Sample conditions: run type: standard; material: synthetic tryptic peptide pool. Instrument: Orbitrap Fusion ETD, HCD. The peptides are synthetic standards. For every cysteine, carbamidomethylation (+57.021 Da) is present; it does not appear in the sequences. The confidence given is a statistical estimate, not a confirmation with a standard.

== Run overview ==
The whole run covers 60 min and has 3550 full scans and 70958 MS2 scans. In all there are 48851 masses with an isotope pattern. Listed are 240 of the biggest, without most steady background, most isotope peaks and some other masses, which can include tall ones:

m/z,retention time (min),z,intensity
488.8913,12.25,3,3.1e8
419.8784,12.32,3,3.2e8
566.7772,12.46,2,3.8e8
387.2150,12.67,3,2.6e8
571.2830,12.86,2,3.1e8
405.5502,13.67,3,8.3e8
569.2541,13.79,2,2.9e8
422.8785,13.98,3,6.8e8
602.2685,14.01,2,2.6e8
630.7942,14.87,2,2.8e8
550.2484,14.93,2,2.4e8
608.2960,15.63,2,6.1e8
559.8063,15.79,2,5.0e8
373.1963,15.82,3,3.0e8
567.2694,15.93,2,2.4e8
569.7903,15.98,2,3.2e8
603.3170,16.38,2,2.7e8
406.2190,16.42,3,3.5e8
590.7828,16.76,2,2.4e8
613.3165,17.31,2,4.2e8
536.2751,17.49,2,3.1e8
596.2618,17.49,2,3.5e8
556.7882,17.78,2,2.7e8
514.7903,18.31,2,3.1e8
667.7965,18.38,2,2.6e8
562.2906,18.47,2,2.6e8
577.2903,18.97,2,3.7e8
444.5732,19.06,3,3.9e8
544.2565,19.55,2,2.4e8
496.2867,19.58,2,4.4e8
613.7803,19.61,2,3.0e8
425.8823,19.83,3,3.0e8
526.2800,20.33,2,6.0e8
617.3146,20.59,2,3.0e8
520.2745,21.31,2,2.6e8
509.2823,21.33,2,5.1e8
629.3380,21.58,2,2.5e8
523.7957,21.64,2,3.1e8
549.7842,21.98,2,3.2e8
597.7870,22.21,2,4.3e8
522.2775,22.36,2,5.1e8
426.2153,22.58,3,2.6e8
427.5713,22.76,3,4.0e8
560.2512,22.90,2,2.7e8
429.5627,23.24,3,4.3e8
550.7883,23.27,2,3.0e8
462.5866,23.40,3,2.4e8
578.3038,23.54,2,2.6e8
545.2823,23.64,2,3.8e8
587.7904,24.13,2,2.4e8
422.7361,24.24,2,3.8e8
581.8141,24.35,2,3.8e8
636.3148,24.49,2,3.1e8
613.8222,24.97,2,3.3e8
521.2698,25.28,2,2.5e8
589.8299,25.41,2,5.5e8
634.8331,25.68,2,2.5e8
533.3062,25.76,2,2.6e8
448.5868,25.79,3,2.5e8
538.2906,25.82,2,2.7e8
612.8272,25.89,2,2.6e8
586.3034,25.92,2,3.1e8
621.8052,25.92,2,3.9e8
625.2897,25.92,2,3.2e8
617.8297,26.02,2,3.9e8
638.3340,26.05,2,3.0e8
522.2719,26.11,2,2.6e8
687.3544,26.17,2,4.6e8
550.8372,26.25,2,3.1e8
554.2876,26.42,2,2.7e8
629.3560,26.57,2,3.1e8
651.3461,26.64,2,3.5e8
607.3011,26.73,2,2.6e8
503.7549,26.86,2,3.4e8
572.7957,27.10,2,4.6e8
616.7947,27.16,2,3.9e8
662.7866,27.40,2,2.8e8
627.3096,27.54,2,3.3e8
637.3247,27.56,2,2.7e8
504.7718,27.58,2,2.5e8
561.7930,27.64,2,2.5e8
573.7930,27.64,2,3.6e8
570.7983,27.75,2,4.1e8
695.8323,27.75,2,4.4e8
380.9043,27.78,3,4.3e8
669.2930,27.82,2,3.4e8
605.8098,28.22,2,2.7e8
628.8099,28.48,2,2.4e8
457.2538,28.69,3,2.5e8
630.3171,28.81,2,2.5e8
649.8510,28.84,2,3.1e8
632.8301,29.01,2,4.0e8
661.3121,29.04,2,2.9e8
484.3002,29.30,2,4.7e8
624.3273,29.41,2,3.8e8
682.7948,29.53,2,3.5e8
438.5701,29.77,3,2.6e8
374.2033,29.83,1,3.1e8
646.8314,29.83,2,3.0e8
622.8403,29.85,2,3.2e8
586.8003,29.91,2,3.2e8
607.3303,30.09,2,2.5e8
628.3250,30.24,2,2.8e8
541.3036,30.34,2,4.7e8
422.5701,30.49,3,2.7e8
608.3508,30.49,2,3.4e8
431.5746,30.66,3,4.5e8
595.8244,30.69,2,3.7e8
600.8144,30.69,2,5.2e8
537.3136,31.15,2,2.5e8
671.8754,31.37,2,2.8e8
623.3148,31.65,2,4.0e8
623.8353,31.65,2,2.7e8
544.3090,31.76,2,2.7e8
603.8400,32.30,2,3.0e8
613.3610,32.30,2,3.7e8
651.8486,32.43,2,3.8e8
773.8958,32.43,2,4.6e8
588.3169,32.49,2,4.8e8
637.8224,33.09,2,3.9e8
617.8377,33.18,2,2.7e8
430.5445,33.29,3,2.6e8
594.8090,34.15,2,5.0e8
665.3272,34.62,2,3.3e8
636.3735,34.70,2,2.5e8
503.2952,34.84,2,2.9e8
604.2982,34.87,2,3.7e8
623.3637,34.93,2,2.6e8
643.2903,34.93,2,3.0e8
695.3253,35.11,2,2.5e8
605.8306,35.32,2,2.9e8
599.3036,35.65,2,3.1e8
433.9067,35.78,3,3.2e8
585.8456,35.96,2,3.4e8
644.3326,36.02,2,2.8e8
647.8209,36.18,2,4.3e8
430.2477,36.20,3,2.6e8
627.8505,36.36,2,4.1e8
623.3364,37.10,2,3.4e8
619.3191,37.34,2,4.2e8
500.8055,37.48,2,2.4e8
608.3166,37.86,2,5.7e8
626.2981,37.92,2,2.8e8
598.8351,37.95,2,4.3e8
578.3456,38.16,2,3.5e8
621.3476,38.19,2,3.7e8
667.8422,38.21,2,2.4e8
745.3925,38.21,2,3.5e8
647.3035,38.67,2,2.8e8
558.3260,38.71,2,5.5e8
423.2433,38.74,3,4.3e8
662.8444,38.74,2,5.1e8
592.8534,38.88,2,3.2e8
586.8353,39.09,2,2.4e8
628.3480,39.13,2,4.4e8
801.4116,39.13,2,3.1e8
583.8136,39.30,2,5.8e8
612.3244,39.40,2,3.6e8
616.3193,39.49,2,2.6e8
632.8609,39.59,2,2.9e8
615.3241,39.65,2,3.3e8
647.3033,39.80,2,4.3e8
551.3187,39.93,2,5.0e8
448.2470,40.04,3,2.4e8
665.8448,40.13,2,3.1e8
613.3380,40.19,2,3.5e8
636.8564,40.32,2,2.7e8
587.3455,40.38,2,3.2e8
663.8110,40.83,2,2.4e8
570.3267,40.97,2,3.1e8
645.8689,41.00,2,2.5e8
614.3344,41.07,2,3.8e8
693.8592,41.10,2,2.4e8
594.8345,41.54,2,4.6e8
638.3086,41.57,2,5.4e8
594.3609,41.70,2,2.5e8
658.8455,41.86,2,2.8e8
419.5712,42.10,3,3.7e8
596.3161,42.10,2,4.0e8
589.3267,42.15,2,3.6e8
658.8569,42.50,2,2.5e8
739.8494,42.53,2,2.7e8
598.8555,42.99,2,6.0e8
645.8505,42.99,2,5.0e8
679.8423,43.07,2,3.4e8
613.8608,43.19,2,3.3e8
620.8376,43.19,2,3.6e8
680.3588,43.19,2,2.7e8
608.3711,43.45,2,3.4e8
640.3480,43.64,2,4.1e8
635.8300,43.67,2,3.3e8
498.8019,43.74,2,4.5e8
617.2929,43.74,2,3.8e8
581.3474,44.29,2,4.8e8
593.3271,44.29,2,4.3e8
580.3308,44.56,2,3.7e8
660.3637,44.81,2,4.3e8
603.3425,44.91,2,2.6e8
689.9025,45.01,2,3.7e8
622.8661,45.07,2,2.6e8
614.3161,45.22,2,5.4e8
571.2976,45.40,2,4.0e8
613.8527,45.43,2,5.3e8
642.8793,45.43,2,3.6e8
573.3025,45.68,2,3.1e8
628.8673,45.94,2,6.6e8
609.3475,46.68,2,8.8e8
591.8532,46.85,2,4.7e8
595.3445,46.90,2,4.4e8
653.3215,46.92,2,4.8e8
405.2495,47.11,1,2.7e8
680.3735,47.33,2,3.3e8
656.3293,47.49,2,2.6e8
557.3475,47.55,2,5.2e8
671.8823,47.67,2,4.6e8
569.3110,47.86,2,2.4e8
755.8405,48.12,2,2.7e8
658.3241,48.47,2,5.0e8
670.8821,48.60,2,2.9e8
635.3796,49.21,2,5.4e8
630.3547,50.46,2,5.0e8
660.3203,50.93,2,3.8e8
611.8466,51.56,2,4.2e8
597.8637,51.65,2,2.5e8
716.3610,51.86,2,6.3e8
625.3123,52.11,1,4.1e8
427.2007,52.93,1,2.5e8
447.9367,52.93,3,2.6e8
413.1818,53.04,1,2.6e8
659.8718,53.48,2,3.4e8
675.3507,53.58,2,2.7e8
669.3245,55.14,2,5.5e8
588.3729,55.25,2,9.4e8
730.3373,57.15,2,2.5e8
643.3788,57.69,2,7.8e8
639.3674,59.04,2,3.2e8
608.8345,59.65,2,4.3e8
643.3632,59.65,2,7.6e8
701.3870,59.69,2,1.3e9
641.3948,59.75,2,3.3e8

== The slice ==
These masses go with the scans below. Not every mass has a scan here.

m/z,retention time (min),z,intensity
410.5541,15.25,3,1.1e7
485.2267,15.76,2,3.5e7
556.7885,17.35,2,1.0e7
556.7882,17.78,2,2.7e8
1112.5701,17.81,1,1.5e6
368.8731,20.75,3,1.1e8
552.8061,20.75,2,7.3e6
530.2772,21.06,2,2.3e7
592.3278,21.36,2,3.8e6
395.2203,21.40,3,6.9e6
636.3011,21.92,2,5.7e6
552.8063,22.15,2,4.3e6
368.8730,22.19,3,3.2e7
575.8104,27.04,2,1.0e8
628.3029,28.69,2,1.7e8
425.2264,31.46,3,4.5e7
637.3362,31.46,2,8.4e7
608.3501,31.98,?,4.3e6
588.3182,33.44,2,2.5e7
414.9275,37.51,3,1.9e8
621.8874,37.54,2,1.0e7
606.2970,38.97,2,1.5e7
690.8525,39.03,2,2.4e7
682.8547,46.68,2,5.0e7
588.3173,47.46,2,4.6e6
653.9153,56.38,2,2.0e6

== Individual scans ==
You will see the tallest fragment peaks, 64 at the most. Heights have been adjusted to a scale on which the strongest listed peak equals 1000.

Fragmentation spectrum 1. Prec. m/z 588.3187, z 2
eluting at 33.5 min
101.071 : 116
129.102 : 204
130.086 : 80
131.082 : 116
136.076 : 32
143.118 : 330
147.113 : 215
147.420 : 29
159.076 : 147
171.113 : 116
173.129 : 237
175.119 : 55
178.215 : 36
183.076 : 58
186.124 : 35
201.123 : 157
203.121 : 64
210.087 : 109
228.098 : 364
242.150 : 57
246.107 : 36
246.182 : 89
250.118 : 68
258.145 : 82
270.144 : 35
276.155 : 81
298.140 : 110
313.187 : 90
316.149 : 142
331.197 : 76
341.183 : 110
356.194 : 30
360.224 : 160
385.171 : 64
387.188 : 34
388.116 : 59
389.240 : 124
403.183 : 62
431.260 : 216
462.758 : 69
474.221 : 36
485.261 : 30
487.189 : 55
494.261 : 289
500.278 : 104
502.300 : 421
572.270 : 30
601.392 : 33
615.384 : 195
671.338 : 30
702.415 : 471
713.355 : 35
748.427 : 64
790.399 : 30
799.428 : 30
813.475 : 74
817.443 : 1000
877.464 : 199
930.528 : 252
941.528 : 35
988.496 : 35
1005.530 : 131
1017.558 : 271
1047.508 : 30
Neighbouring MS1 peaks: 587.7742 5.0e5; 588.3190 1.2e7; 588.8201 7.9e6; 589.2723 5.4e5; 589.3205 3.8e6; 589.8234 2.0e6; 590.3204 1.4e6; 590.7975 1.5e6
Peak assignments:
ion	m/z
y1	147.113
y2	246.182
y3	360.224
y4	431.260
y5	502.300
y6	615.384
y7	702.415
y8	817.443
y9	930.528
y10	1017.558
b2	159.076
b3	246.107
b5	474.221
y1-H2O	129.102
y1-NH3	130.086
y8-H2O	799.428
y10-H2O++	500.278
b3-H2O	228.098
b4-H2O	341.183
a2	131.082
internal SL-CO	173.129
internal SL	201.123
internal SLD-H2O	298.140
internal SLD	316.149
internal AANV	356.194
internal DSLA	387.188
internal SSLD	403.183
Sequence: ASSLDSLAANVK
Confidence: 99%

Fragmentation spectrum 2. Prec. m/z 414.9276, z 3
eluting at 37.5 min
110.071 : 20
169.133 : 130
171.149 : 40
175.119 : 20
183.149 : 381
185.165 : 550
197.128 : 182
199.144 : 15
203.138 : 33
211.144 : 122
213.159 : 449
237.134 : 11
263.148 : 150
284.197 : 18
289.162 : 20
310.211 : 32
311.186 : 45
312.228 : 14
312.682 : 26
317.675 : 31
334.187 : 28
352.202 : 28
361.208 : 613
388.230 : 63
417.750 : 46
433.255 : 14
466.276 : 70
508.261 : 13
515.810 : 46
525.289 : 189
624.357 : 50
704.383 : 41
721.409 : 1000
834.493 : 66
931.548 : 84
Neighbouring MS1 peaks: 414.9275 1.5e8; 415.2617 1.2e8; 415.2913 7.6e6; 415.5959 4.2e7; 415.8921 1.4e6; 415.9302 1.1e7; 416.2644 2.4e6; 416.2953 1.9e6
Peak assignments:
ion	m/z
y1	175.119
y2	289.162
y3	388.230
y4	525.289
y4++	263.148
y5	624.357
y5++	312.682
y6	721.409
y6++	361.208
y7	834.493
y7++	417.750
y8	931.548
y8++	466.276
y8+++	311.186
y9++	515.810
b2	213.159
b3	312.228
y4-NH3	508.261
y6-NH3	704.383
a2	185.165
internal VP-CO	169.133
internal VV-CO	171.149
internal PI-CO	183.149
internal VP	197.128
internal VV	199.144
internal PI	211.144
internal VH	237.134
internal VPI	310.211
internal PVH	334.187
internal PVHV	433.255
immonium H	110.071
Sequence: IVVPIPVHVNR
Confidence: 99%

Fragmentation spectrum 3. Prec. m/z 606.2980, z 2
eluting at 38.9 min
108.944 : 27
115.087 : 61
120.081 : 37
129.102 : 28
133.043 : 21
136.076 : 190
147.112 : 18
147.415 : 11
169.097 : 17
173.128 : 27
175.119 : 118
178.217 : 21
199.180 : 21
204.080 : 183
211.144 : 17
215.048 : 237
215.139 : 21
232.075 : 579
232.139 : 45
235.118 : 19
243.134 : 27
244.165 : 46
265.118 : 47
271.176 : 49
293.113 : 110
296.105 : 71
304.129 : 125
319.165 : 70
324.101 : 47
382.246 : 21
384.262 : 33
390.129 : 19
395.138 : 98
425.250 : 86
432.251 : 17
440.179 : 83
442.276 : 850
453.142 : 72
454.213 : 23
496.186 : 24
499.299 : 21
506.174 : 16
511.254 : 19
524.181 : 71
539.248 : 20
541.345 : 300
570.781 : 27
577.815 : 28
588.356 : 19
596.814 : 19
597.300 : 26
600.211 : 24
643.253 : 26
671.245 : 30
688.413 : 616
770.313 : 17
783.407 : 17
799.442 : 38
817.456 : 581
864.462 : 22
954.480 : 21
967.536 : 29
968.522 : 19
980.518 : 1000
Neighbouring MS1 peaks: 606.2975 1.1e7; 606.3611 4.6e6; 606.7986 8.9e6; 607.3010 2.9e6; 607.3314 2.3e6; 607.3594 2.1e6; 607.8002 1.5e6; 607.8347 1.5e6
Peak assignments:
ion	m/z
y1	175.119
y2	232.139
y4	442.276
y5	541.345
y5++	271.176
y6	688.413
y7	817.456
y8	980.518
y9++	570.781
b2	232.075
b3	395.138
b4	524.181
b5	671.245
b6	770.313
y4-NH3	425.250
y7-H2O	799.442
b4-H2O	506.174
a2	204.080
a4	496.186
a5	643.253
internal PL	211.144
internal YE-CO	265.118
internal YE	293.113
internal CY-CO	296.105
internal CY	324.101
internal YEF	440.179
internal CYE	453.142
internal YEFV	539.248
internal CYEF	600.211
immonium F	120.081
immonium C(cam)	133.043
immonium Y	136.076
Sequence: ACYEFVPLGR
Confidence: 99%

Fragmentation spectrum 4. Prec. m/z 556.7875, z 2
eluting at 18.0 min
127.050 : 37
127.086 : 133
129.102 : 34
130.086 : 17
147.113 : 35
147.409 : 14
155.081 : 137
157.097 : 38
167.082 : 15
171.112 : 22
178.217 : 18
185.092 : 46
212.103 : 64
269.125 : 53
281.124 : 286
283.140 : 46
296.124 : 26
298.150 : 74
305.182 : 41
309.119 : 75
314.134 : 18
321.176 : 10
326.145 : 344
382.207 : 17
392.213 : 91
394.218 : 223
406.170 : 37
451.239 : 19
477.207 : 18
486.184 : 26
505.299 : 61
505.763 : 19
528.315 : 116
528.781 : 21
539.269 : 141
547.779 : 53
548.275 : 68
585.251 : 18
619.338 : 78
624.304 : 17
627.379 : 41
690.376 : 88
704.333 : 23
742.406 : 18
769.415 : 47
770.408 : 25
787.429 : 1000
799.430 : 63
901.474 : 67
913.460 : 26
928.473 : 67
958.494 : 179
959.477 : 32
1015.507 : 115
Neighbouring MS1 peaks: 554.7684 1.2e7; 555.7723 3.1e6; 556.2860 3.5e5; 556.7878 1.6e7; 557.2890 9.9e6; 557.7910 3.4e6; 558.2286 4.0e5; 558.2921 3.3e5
Peak assignments:
ion	m/z
y1	147.113
y3	305.182
y4	392.213
y5	505.299
y6	619.338
y7	690.376
y8	787.429
y8++	394.218
y9	901.474
y9++	451.239
y10	958.494
b2	155.081
b3	212.103
b4	326.145
y1-H2O	129.102
y1-NH3	130.086
y8-H2O	769.415
y8-NH3	770.408
b4-NH3	309.119
b5-NH3	406.170
b6-NH3	477.207
b8-NH3	704.333
a2	127.086
a4	298.150
p-H2O++	547.779
p-NH3++	548.275
internal PGN	269.125
internal NPA	283.140
Sequence: GPGNPANLSGTK
Confidence: 99%

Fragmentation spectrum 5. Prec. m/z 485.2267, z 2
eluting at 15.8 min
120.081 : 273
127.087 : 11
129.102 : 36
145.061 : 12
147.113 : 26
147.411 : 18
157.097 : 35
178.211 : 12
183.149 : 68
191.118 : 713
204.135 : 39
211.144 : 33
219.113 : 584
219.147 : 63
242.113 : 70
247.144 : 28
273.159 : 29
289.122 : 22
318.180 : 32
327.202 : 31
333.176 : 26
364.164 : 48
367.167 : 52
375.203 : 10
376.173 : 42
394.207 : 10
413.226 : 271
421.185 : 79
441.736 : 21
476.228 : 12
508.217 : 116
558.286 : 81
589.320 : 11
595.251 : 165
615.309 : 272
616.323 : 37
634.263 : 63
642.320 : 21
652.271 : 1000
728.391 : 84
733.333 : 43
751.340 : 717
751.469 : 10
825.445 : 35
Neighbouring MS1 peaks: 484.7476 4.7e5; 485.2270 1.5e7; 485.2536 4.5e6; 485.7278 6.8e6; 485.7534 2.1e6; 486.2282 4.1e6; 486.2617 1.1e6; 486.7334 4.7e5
Peak assignments:
ion	m/z
y1	147.113
y2	204.135
y3	364.164
y4	421.185
y5	508.217
y6	595.251
y7	652.271
y8	751.340
y8++	376.173
b2	219.113
b3	318.180
b4	375.203
y1-H2O	129.102
y6-H2O++	289.122
y7-H2O	634.263
y8-H2O	733.333
y8-H2O++	367.167
a2	191.118
internal GS	145.061
internal VG	157.097
internal FV-CO	219.147
internal FV	247.144
immonium F	120.081
Sequence: AFVGSSGCGK
Confidence: 99%

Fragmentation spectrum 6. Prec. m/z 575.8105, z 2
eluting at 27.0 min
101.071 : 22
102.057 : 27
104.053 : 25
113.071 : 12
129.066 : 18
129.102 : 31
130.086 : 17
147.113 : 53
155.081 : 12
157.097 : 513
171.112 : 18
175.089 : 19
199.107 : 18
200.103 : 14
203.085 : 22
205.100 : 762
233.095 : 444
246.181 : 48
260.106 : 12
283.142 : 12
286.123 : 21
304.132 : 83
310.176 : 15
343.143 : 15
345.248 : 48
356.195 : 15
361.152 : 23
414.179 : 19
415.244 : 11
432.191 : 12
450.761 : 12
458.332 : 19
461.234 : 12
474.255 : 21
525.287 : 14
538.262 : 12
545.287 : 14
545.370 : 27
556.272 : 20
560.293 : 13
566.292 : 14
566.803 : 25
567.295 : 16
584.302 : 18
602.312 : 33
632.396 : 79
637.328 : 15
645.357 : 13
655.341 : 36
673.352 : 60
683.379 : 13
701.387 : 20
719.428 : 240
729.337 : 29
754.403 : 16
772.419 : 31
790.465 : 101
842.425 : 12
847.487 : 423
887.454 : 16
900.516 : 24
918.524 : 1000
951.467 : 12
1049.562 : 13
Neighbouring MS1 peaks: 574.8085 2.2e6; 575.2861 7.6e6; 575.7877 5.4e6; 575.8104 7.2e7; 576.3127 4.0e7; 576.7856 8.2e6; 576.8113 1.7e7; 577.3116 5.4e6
Peak assignments:
ion	m/z
y1	147.113
y2	246.181
y3	345.248
y4	458.332
y5	545.370
y6	632.396
y7	719.428
y8	790.465
y9	847.487
y10	918.524
y11	1049.562
y11++	525.287
b2	233.095
b3	304.132
b4	361.152
b5	432.191
y1-H2O	129.102
y1-NH3	130.086
y9-H2O++	415.244
y10-H2O	900.516
y10-H2O++	450.761
b3-H2O	286.123
b4-H2O	343.143
b5-H2O	414.179
a2	205.100
p-H2O++	566.803
p-NH3++	567.295
internal AG-CO	101.071
internal AG	129.066
internal MA-CO	175.089
internal AGA	200.103
internal MA	203.085
internal MAG	260.106
immonium M	104.053
Sequence: TMAGASSSLVVK
Confidence: 99%

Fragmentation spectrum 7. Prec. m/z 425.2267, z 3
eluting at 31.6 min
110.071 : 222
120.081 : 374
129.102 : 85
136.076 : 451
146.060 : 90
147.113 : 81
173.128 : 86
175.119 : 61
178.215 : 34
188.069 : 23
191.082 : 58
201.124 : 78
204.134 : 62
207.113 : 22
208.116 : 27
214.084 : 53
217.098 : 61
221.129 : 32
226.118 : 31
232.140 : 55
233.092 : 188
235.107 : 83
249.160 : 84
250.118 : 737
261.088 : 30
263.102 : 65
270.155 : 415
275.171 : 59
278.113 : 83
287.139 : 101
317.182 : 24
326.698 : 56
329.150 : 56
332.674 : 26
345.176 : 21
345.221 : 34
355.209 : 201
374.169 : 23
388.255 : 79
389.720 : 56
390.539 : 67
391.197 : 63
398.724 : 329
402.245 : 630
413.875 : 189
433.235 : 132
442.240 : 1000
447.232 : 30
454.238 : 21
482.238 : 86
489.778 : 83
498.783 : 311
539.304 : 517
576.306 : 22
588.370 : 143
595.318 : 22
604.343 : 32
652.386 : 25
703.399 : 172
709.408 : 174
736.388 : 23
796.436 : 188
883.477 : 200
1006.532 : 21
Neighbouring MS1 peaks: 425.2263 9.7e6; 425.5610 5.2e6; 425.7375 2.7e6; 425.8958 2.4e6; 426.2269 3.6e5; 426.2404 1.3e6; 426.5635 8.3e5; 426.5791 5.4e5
Peak assignments:
ion	m/z
y1	175.119
y2	232.140
y3	345.221
y4	402.245
y5	539.304
y5++	270.155
y6	652.386
y6++	326.698
y7	709.408
y7++	355.209
y8	796.436
y8++	398.724
y9	883.477
y9++	442.240
y10++	498.783
b2	278.113
b3	391.197
y8-H2O++	389.720
y9-H2O++	433.235
y10-H2O++	489.778
b2-NH3	261.088
b3-NH3	374.169
a2	250.118
internal LS-CO	173.128
internal LS	201.124
internal LSSG	345.176
immonium H	110.071
immonium Y	136.076
Sequence: NYLSSGLHGLGR
Confidence: 99%

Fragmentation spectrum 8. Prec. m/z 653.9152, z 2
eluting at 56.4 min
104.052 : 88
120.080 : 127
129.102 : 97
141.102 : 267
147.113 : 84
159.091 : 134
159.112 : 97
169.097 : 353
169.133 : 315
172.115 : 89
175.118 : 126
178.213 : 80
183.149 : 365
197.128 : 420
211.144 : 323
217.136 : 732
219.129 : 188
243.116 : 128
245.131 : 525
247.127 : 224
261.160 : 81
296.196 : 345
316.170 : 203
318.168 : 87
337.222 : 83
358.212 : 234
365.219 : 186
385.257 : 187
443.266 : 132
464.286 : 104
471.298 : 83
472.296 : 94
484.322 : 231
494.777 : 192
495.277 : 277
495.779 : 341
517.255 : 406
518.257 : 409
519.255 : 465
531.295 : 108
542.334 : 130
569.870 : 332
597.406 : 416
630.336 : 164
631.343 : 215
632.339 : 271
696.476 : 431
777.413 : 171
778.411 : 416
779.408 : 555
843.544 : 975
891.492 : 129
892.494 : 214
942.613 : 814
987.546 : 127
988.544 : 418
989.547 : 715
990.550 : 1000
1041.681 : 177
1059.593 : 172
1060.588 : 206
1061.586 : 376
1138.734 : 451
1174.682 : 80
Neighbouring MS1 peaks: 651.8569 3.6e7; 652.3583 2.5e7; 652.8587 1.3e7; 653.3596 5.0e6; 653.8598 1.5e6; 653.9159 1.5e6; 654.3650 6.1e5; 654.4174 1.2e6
Peak assignments: no assignments
Sequence: no peptide assigned

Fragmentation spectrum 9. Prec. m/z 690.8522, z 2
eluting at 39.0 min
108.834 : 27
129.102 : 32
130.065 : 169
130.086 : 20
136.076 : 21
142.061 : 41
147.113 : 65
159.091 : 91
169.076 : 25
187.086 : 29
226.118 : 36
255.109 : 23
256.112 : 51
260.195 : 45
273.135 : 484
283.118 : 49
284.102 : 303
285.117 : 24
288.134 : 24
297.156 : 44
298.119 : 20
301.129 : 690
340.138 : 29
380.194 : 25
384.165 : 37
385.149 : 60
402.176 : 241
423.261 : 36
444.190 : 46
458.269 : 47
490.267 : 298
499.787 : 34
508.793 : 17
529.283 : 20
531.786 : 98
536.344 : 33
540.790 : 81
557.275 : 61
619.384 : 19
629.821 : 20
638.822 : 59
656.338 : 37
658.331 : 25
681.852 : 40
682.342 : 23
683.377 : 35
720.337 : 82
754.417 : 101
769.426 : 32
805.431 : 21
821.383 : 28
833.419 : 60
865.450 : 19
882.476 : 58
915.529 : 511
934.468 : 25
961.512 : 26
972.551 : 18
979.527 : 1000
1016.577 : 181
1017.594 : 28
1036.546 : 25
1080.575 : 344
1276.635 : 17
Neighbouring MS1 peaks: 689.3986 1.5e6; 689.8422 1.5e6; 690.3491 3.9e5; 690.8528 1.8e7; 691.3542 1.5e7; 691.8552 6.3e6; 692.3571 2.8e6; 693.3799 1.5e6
Peak assignments:
ion	m/z
y1	147.113
y2	260.195
y3	423.261
y4	536.344
y5	683.377
y6	754.417
y7	882.476
y8	979.527
y8++	490.267
y9	1080.575
y9++	540.790
b2	301.129
b3	402.176
y1-H2O	129.102
y1-NH3	130.086
y5-CH4SO	619.384
y7-NH3	865.450
y8-CH4SO	915.529
y8-CH4SO++	458.269
y9-CH4SO	1016.577
y9-CH4SO++	508.793
y9-H2O++	531.786
b2-H2O	283.118
b2-NH3	284.102
b3-H2O	384.165
b3-NH3	385.149
a2	273.135
p-H2O++	681.852
p-NH3++	682.342
internal PQ	226.118
internal WT	288.134
internal PQA	297.156
internal PQAM[+15.9949]	444.190
internal PQAM[+15.9949]L	557.275
internal PQAM[+15.9949]LY	720.337
immonium Y	136.076
immonium W	159.091
y9-CH4SO 13C	1017.594
Sequence: NWTPQAM[+15.9949]LYLK
Confidence: 99%

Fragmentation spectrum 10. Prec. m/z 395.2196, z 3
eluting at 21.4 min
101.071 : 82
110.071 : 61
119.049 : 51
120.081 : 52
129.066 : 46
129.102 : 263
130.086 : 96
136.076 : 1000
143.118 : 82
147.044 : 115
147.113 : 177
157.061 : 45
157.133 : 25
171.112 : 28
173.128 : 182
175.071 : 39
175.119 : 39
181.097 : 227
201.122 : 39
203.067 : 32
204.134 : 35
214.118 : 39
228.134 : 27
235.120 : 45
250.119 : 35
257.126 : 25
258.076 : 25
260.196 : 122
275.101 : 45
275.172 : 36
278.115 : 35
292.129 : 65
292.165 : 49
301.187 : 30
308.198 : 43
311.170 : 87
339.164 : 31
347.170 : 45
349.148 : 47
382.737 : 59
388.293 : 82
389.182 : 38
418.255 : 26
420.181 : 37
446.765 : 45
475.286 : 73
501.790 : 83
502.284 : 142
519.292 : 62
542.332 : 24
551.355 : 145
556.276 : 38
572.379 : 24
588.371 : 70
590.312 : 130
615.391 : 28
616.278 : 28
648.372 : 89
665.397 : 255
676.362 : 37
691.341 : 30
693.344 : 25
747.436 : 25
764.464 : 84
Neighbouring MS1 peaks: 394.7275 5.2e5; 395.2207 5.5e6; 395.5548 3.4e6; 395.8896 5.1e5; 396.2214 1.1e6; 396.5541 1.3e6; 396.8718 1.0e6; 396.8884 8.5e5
Peak assignments:
ion	m/z
y1	147.113
y2	260.196
y3	388.293
y4	551.355
y5	665.397
y6	764.464
y6++	382.737
y7++	418.255
y8++	446.765
b2	292.129
b3	349.148
y1-H2O	129.102
y1-NH3	130.086
y5-NH3	648.372
y6-NH3	747.436
y9-NH3++	502.284
b2-NH3	275.101
b6-NH3	616.278
internal GA	129.066
internal AV-CO	143.118
internal AV	171.112
internal VN	214.118
internal GAV	228.134
internal NY-CO	250.119
internal QGA	257.126
internal NY	278.115
internal YK	292.165
internal NYKL	519.292
immonium Q	101.071
immonium Y	136.076
Sequence: YQGAVNYKLK
Confidence: 99%

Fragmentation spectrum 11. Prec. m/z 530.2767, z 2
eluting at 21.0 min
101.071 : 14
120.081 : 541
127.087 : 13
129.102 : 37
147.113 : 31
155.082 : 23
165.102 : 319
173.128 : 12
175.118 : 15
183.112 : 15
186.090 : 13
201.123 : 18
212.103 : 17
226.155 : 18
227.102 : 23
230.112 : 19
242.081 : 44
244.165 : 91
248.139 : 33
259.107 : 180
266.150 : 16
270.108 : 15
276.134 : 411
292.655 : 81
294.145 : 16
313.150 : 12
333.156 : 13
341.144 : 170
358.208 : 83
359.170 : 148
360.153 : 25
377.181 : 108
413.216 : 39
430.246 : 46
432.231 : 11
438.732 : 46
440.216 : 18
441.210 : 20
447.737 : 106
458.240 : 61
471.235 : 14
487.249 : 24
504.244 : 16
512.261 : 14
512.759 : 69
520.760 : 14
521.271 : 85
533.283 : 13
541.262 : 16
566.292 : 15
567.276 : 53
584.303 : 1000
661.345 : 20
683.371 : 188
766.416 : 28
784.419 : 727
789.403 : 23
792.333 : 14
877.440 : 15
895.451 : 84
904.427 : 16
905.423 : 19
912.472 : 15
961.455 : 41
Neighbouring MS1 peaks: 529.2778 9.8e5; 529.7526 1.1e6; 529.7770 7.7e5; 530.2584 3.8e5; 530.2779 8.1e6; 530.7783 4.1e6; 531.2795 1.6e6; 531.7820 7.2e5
Peak assignments:
ion	m/z
y1	147.113
y2	244.165
y3	358.208
y4	487.249
y5	584.303
y5++	292.655
y6	683.371
y7	784.419
y8	912.472
b2	276.134
b3	377.181
y1-H2O	129.102
y2-H2O	226.155
y5-H2O	566.292
y5-NH3	567.276
y8-H2O++	447.737
b2-NH3	259.107
b3-H2O	359.170
b3-NH3	360.153
b4-H2O	458.240
a2	248.139
p-H2O++	521.271
internal TV-CO	173.128
internal TV-H2O	183.112
internal TV	201.123
internal NP	212.103
internal PE	227.102
internal QT	230.112
internal PEN	341.144
internal VPEN	440.216
immonium Q	101.071
immonium F	120.081
Sequence: FQTVPENPK
Confidence: 99%

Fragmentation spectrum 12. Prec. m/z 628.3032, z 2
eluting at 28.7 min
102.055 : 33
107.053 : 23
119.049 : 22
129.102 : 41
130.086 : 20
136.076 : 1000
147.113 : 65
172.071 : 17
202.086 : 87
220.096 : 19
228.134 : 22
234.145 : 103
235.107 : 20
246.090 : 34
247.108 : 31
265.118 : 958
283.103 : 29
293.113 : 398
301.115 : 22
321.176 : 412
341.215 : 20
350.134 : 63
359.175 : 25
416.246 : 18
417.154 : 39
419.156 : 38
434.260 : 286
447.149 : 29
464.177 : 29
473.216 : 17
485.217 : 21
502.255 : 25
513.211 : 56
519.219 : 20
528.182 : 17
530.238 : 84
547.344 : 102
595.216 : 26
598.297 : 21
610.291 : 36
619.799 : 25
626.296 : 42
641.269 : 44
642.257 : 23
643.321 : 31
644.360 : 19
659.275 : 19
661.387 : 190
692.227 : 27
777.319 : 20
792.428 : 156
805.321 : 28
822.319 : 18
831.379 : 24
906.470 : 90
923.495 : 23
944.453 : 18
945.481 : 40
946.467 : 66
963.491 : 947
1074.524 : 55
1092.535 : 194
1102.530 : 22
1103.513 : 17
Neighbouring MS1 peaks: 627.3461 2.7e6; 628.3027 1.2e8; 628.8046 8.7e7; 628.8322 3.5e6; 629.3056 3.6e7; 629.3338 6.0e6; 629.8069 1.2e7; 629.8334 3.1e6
Peak assignments:
ion	m/z
y1	147.113
y2	234.145
y3	321.176
y4	434.260
y5	547.344
y6	661.387
y7	792.428
y8	906.470
y9	963.491
y10	1092.535
b2	293.113
b3	350.134
b4	464.177
b5	595.216
y1-H2O	129.102
y1-NH3	130.086
y4-H2O	416.246
y6-NH3	644.360
y9-H2O	945.481
y9-NH3	946.467
y10-H2O	1074.524
b4-NH3	447.149
b6-NH3	692.227
b7-NH3	805.321
a2	265.118
internal GN	172.071
internal NI	228.134
internal NM	246.090
internal EGN-H2O	283.103
internal EGN	301.115
internal NII	341.215
internal MNI	359.175
internal GNMN	417.154
internal NMNI	473.216
immonium E	102.055
immonium Y	136.076
Sequence: YEGNMNIISSK
Confidence: 99%

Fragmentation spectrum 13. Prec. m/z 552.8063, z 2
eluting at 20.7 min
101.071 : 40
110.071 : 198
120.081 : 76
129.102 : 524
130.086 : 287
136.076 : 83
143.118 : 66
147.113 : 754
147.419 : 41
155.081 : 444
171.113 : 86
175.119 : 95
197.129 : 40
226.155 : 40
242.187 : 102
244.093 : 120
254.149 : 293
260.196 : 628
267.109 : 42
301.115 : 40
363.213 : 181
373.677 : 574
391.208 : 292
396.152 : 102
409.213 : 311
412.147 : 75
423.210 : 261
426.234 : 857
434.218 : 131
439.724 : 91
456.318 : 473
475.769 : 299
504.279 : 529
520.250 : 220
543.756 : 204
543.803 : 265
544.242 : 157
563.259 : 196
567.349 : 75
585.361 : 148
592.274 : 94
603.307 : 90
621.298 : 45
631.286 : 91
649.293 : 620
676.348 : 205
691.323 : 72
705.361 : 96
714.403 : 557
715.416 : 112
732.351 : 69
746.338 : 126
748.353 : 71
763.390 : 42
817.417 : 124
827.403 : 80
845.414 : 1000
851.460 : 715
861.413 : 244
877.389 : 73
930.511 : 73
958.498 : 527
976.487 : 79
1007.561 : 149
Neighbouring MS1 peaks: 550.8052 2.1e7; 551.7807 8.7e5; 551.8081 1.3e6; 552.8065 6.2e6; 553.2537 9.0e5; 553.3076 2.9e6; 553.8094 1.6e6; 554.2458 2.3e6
Peak assignments:
ion	m/z
y1	147.113
y2	260.196
y4	456.318
y5	585.361
y6	714.403
y7	851.460
y7++	426.234
y8++	475.769
y9++	504.279
b2	155.081
b3	254.149
b4	391.208
b5	520.250
b6	649.293
b7++	373.677
b8	845.414
b8++	423.210
b9	958.498
y1-H2O	129.102
y1-NH3	130.086
y2-H2O	242.187
y5-H2O	567.349
b6-H2O	631.286
b8-H2O	827.403
a3	226.155
a4	363.213
a6	621.298
a8	817.417
a9	930.511
p-H2O++	543.803
internal PV	197.129
internal HE	267.109
internal HEE	396.152
immonium H	110.071
y6 13C	715.416
Sequence: PGVHEEPVLK
Confidence: 99%

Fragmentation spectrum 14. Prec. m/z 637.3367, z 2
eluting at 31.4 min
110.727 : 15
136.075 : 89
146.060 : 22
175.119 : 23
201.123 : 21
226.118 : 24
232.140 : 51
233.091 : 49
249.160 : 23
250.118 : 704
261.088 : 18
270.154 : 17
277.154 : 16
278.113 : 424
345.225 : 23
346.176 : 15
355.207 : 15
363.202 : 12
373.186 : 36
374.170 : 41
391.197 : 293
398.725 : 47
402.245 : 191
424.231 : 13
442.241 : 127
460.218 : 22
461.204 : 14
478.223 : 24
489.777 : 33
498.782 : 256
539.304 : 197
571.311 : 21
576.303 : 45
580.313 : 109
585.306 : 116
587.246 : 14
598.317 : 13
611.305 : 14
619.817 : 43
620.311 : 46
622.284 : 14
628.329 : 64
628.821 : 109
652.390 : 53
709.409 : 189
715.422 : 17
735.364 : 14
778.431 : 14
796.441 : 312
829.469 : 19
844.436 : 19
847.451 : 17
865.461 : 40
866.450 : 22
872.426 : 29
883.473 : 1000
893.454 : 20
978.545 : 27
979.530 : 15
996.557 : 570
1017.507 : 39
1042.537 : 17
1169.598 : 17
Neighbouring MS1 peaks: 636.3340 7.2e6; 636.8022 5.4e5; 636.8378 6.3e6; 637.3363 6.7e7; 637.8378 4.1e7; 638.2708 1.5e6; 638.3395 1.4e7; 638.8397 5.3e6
The same neutral mass as scan 7, in a different charge state and at about the same time. Recurring here: scan 7's y6, y7, y7++, y8, y8++, y9, y9++ and y10++.
Peak assignments:
ion	m/z
y1	175.119
y2	232.140
y3	345.225
y4	402.245
y5	539.304
y6	652.390
y7	709.409
y7++	355.207
y8	796.441
y8++	398.725
y9	883.473
y9++	442.241
y10	996.557
y10++	498.782
y11++	580.313
b2	278.113
b3	391.197
b6	622.284
b7	735.364
b8	872.426
b10	1042.537
y8-H2O	778.431
y9-H2O	865.461
y9-NH3	866.450
y10-H2O	978.545
y10-NH3	979.530
y10-H2O++	489.777
y11-H2O++	571.311
b2-NH3	261.088
b3-H2O	373.186
b3-NH3	374.170
b4-H2O	460.218
b4-NH3	461.204
a2	250.118
a3	363.202
a8	844.436
p-H2O++	628.329
p-NH3++	628.821
internal LS	201.123
internal YL-CO	249.160
internal YL	277.154
immonium Y	136.075
Sequence: NYLSSGLHGLGR
Confidence: 99%

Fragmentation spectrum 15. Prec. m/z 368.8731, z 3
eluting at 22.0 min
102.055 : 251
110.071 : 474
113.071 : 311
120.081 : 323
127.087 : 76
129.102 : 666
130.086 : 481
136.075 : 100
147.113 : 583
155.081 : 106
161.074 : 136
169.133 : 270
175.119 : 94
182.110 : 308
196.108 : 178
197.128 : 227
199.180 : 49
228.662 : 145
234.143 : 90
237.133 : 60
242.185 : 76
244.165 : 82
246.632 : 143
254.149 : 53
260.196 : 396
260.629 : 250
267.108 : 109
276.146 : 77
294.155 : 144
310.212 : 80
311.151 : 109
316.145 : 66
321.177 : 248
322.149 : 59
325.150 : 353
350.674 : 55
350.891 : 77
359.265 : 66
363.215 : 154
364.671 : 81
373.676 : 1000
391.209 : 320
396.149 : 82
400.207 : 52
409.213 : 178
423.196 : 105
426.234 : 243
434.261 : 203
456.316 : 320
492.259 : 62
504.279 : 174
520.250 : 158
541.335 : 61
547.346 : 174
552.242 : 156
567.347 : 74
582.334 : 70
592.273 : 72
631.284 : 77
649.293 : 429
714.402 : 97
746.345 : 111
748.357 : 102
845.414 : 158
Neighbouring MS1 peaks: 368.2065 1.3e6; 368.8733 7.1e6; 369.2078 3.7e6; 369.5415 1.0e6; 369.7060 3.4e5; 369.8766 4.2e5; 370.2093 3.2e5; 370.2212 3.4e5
Same neutral mass as scan 13, at another charge. The peaks in common include that scan's b7++, b8, y1, y2, y4, y6, y7++ and y9++.
Peak assignments:
ion	m/z
y1	147.113
y2	260.196
y3	359.265
y4	456.316
y4++	228.662
y6	714.402
y7++	426.234
y9++	504.279
b2	155.081
b3	254.149
b4	391.209
b4++	196.108
b5	520.250
b5++	260.629
b6	649.293
b6++	325.150
b7	746.345
b7++	373.676
b8	845.414
y1-H2O	129.102
y1-NH3	130.086
y2-H2O	242.185
y5-H2O	567.347
b6-H2O	631.284
b6-H2O++	316.145
b7-H2O++	364.671
a2	127.087
a4	363.215
a5	492.259
internal PV-CO	169.133
internal PV	197.128
internal VH	237.133
internal HE	267.108
internal GVH	294.155
internal PVL	310.212
internal HEE	396.149
internal GVHE	423.196
immonium E	102.055
immonium H	110.071
Sequence: PGVHEEPVLK
Confidence: 99%

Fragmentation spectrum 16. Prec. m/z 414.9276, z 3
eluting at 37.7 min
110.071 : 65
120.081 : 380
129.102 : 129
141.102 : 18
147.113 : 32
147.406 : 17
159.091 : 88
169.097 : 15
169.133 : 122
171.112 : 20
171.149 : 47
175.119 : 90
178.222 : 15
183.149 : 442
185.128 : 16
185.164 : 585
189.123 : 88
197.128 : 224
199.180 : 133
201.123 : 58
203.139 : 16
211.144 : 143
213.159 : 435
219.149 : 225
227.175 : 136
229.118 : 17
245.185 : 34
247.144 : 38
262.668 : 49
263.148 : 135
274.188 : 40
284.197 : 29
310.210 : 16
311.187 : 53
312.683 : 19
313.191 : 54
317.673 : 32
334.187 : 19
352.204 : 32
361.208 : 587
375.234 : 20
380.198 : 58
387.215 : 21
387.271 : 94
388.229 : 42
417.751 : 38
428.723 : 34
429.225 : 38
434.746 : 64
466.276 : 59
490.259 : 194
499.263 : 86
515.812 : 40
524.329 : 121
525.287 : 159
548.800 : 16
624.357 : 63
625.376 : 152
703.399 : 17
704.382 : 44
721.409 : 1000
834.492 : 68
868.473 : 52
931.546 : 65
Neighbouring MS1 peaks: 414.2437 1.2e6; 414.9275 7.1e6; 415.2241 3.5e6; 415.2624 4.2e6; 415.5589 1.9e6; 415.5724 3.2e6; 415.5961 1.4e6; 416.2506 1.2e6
The same precursor as scan 2 and at about the same time. Recurring here: that scan's y6, y6++, y7, y7++, y8, y8++, y8+++ and y9++.
Peak assignments:
ion	m/z
y1	175.119
y3	388.229
y4	525.287
y4++	263.148
y5	624.357
y5++	312.683
y6	721.409
y6++	361.208
y7	834.492
y7++	417.751
y8	931.546
y8++	466.276
y8+++	311.187
y9++	515.812
b2	213.159
y6-NH3	704.382
a2	185.164
internal VP-CO	169.133
internal PI-CO	183.149
internal VP	197.128
internal PI	211.144
internal VPI	310.210
internal PVH	334.187
immonium H	110.071
Sequence: IVVPIPVHVNR
Confidence: 99%

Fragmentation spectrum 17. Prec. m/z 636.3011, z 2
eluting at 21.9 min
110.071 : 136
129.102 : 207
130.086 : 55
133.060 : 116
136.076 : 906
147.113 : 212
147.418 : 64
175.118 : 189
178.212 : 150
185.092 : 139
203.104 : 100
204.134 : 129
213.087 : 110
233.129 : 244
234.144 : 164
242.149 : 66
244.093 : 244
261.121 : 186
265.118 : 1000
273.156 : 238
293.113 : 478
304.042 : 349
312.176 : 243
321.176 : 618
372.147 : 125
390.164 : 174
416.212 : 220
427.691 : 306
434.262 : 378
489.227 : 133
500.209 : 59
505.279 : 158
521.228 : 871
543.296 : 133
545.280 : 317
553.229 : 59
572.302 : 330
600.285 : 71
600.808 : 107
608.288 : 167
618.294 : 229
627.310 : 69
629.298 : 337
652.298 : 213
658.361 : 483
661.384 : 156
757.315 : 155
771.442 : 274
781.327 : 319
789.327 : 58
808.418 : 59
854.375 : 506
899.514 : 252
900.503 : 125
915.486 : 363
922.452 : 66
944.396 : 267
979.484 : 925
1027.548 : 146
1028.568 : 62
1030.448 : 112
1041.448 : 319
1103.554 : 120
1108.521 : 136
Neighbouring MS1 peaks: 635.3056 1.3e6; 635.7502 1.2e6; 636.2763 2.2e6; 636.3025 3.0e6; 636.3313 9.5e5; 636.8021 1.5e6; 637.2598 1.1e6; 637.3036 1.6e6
Against scan 12, this peptide measures about 16.00 Da heavier. The peaks in common include scan 12's b2, y1, y2, y3, y4 and y6. Moved by the same mass: that scan's y7 to 808.418, y8 to 922.452, y9 to 979.484, y10 to 1108.521.
Peak assignments:
ion	m/z
y1	147.113
y2	234.144
y3	321.176
y4	434.262
y6	661.384
y7	808.418
y8	922.452
y9	979.484
y10	1108.521
b2	293.113
y1-H2O	129.102
y1-NH3	130.086
y9-CH4SO	915.486
a2	265.118
immonium Y	136.076
Sequence: YEGNM[+15.9949]NIISSK
Confidence: 99%

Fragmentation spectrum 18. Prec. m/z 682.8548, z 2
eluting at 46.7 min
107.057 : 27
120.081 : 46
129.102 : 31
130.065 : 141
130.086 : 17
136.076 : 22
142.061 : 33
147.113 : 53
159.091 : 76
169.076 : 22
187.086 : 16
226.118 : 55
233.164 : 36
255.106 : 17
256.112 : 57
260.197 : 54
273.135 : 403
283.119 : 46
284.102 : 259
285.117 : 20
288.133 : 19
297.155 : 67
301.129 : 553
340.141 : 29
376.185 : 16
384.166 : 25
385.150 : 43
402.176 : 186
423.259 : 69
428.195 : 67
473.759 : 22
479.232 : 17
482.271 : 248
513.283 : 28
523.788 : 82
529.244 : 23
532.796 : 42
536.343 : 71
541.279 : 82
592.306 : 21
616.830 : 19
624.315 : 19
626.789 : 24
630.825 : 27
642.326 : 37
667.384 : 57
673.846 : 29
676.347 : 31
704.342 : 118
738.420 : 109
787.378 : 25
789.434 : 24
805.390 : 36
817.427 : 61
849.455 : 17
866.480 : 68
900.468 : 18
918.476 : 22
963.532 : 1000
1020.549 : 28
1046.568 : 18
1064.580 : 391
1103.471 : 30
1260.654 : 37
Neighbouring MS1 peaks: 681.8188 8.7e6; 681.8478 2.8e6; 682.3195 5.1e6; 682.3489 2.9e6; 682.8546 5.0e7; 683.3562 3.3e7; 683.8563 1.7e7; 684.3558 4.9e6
Compared with scan 9, this peptide measures about 15.99 Da lighter. Recurring here: scan 9's b2, b3, y1, y2, y3 and y4. Moved by the same mass, divided by the ion's charge: scan 9's y5 to 667.384, y6 to 738.420, y7 to 866.480, y8 to 963.532, y8++ to 482.271.
Peak assignments:
ion	m/z
y1	147.113
y2	260.197
y3	423.259
y4	536.343
y5	667.384
y6	738.420
y7	866.480
y8	963.532
y8++	482.271
y9	1064.580
y9++	532.796
b2	301.129
b3	402.176
y1-H2O	129.102
y1-NH3	130.086
y7-NH3	849.455
y8-NH3++	473.759
y9-H2O	1046.568
y9-H2O++	523.788
y10-H2O++	616.830
b2-H2O	283.119
b2-NH3	284.102
b3-H2O	384.166
b3-NH3	385.150
a2	273.135
p-H2O++	673.846
internal PQ	226.118
internal WT	288.133
internal PQA	297.155
internal PQAM	428.195
internal AMLY	479.232
internal PQAML	541.279
internal PQAMLY	704.342
immonium Y	136.076
immonium W	159.091
Sequence: NWTPQAMLYLK
Confidence: 99%

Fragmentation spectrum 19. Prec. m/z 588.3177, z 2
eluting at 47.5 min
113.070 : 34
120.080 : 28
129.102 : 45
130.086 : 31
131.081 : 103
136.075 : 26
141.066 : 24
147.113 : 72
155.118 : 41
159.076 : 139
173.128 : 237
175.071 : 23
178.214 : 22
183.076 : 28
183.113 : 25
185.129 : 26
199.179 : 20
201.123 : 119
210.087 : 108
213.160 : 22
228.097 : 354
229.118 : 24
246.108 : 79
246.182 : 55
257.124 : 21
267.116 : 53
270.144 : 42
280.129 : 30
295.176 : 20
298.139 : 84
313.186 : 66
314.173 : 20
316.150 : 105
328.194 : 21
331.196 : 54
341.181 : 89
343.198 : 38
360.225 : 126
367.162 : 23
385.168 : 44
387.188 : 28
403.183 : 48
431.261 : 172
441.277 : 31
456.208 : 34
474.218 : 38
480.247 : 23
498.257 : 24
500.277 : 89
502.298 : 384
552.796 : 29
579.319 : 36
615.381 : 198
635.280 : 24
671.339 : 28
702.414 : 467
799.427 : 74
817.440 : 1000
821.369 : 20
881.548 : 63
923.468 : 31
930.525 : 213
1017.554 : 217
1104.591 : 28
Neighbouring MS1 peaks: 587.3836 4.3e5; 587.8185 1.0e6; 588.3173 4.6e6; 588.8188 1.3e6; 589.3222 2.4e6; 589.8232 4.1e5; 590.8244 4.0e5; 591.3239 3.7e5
The same precursor as scan 1, but 14 min later. Recurring here: scan 1's y3, y4, y5, y6, y7, y8, y9 and y10.
Peak assignments:
ion	m/z
y1	147.113
y2	246.182
y3	360.225
y4	431.261
y5	502.298
y6	615.381
y7	702.414
y8	817.440
y9	930.525
y10	1017.554
y11	1104.591
y11++	552.796
b2	159.076
b3	246.108
b5	474.218
y1-H2O	129.102
y1-NH3	130.086
y3-NH3	343.198
y8-H2O	799.427
y10-H2O++	500.277
b2-H2O	141.066
b3-H2O	228.097
b4-H2O	341.181
b5-H2O	456.208
a2	131.081
internal SL-CO	173.128
internal SS	175.071
internal SL-H2O	183.113
internal LA	185.129
internal SL	201.123
internal LD	229.118
internal AAN	257.124
internal SLD-H2O	298.139
internal SLD	316.150
internal DSLA	387.188
internal SSLD	403.183
Sequence: ASSLDSLAANVK
Confidence: 99%

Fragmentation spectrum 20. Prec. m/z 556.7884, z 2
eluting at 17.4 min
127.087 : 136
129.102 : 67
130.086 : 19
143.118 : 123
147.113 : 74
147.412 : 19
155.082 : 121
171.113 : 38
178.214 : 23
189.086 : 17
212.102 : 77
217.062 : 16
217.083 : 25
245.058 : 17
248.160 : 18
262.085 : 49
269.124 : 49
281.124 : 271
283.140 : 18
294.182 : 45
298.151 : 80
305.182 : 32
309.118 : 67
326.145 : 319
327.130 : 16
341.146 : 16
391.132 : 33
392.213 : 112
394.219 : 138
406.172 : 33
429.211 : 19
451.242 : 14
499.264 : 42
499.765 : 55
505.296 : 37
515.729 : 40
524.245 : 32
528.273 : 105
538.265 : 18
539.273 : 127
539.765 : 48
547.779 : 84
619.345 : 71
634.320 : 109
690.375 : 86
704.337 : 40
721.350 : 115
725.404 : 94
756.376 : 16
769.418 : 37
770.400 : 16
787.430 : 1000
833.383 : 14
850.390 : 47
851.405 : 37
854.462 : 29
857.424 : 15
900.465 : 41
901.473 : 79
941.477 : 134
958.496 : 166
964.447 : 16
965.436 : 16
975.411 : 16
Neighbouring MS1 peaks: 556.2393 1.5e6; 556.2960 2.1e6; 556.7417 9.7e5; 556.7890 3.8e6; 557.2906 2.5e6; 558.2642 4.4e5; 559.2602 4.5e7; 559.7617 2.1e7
The same precursor as scan 4. The peaks in common include that scan's y5, y6, y7, y8, y8++, y9, y9++ and y10.
Peak assignments:
ion	m/z
y1	147.113
y2	248.160
y3	305.182
y4	392.213
y5	505.296
y6	619.345
y7	690.375
y8	787.430
y8++	394.219
y9	901.473
y9++	451.242
y10	958.496
y11++	528.273
b2	155.082
b3	212.102
b4	326.145
y1-H2O	129.102
y1-NH3	130.086
y8-H2O	769.418
y8-NH3	770.400
y10-NH3	941.477
b4-NH3	309.118
b5-NH3	406.172
b8-NH3	704.337
a2	127.087
a4	298.151
p-H2O++	547.779
internal PGN	269.124
internal NPA	283.140
Sequence: GPGNPANLSGTK
Confidence: 99%

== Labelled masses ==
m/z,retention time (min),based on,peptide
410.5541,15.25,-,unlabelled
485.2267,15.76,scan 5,AFVGSSGCGK
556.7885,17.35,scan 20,GPGNPANLSGTK
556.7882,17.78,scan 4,GPGNPANLSGTK
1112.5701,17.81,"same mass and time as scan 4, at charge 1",GPGNPANLSGTK
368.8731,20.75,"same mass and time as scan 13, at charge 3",PGVHEEPVLK
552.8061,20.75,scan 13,PGVHEEPVLK
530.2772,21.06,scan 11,FQTVPENPK
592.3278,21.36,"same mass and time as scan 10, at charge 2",YQGAVNYKLK
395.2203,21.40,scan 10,YQGAVNYKLK
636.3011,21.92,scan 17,YEGNM[+15.9949]NIISSK
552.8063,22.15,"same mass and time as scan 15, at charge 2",PGVHEEPVLK
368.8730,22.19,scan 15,PGVHEEPVLK
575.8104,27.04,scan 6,TMAGASSSLVVK
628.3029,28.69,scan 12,YEGNMNIISSK
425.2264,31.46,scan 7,NYLSSGLHGLGR
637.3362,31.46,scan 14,NYLSSGLHGLGR
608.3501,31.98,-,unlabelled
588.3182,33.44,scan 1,ASSLDSLAANVK
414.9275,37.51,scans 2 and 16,IVVPIPVHVNR
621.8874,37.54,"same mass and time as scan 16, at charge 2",IVVPIPVHVNR
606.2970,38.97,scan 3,ACYEFVPLGR
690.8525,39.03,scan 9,NWTPQAM[+15.9949]LYLK
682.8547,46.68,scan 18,NWTPQAMLYLK
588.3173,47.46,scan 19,ASSLDSLAANVK
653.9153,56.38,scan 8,unlabelled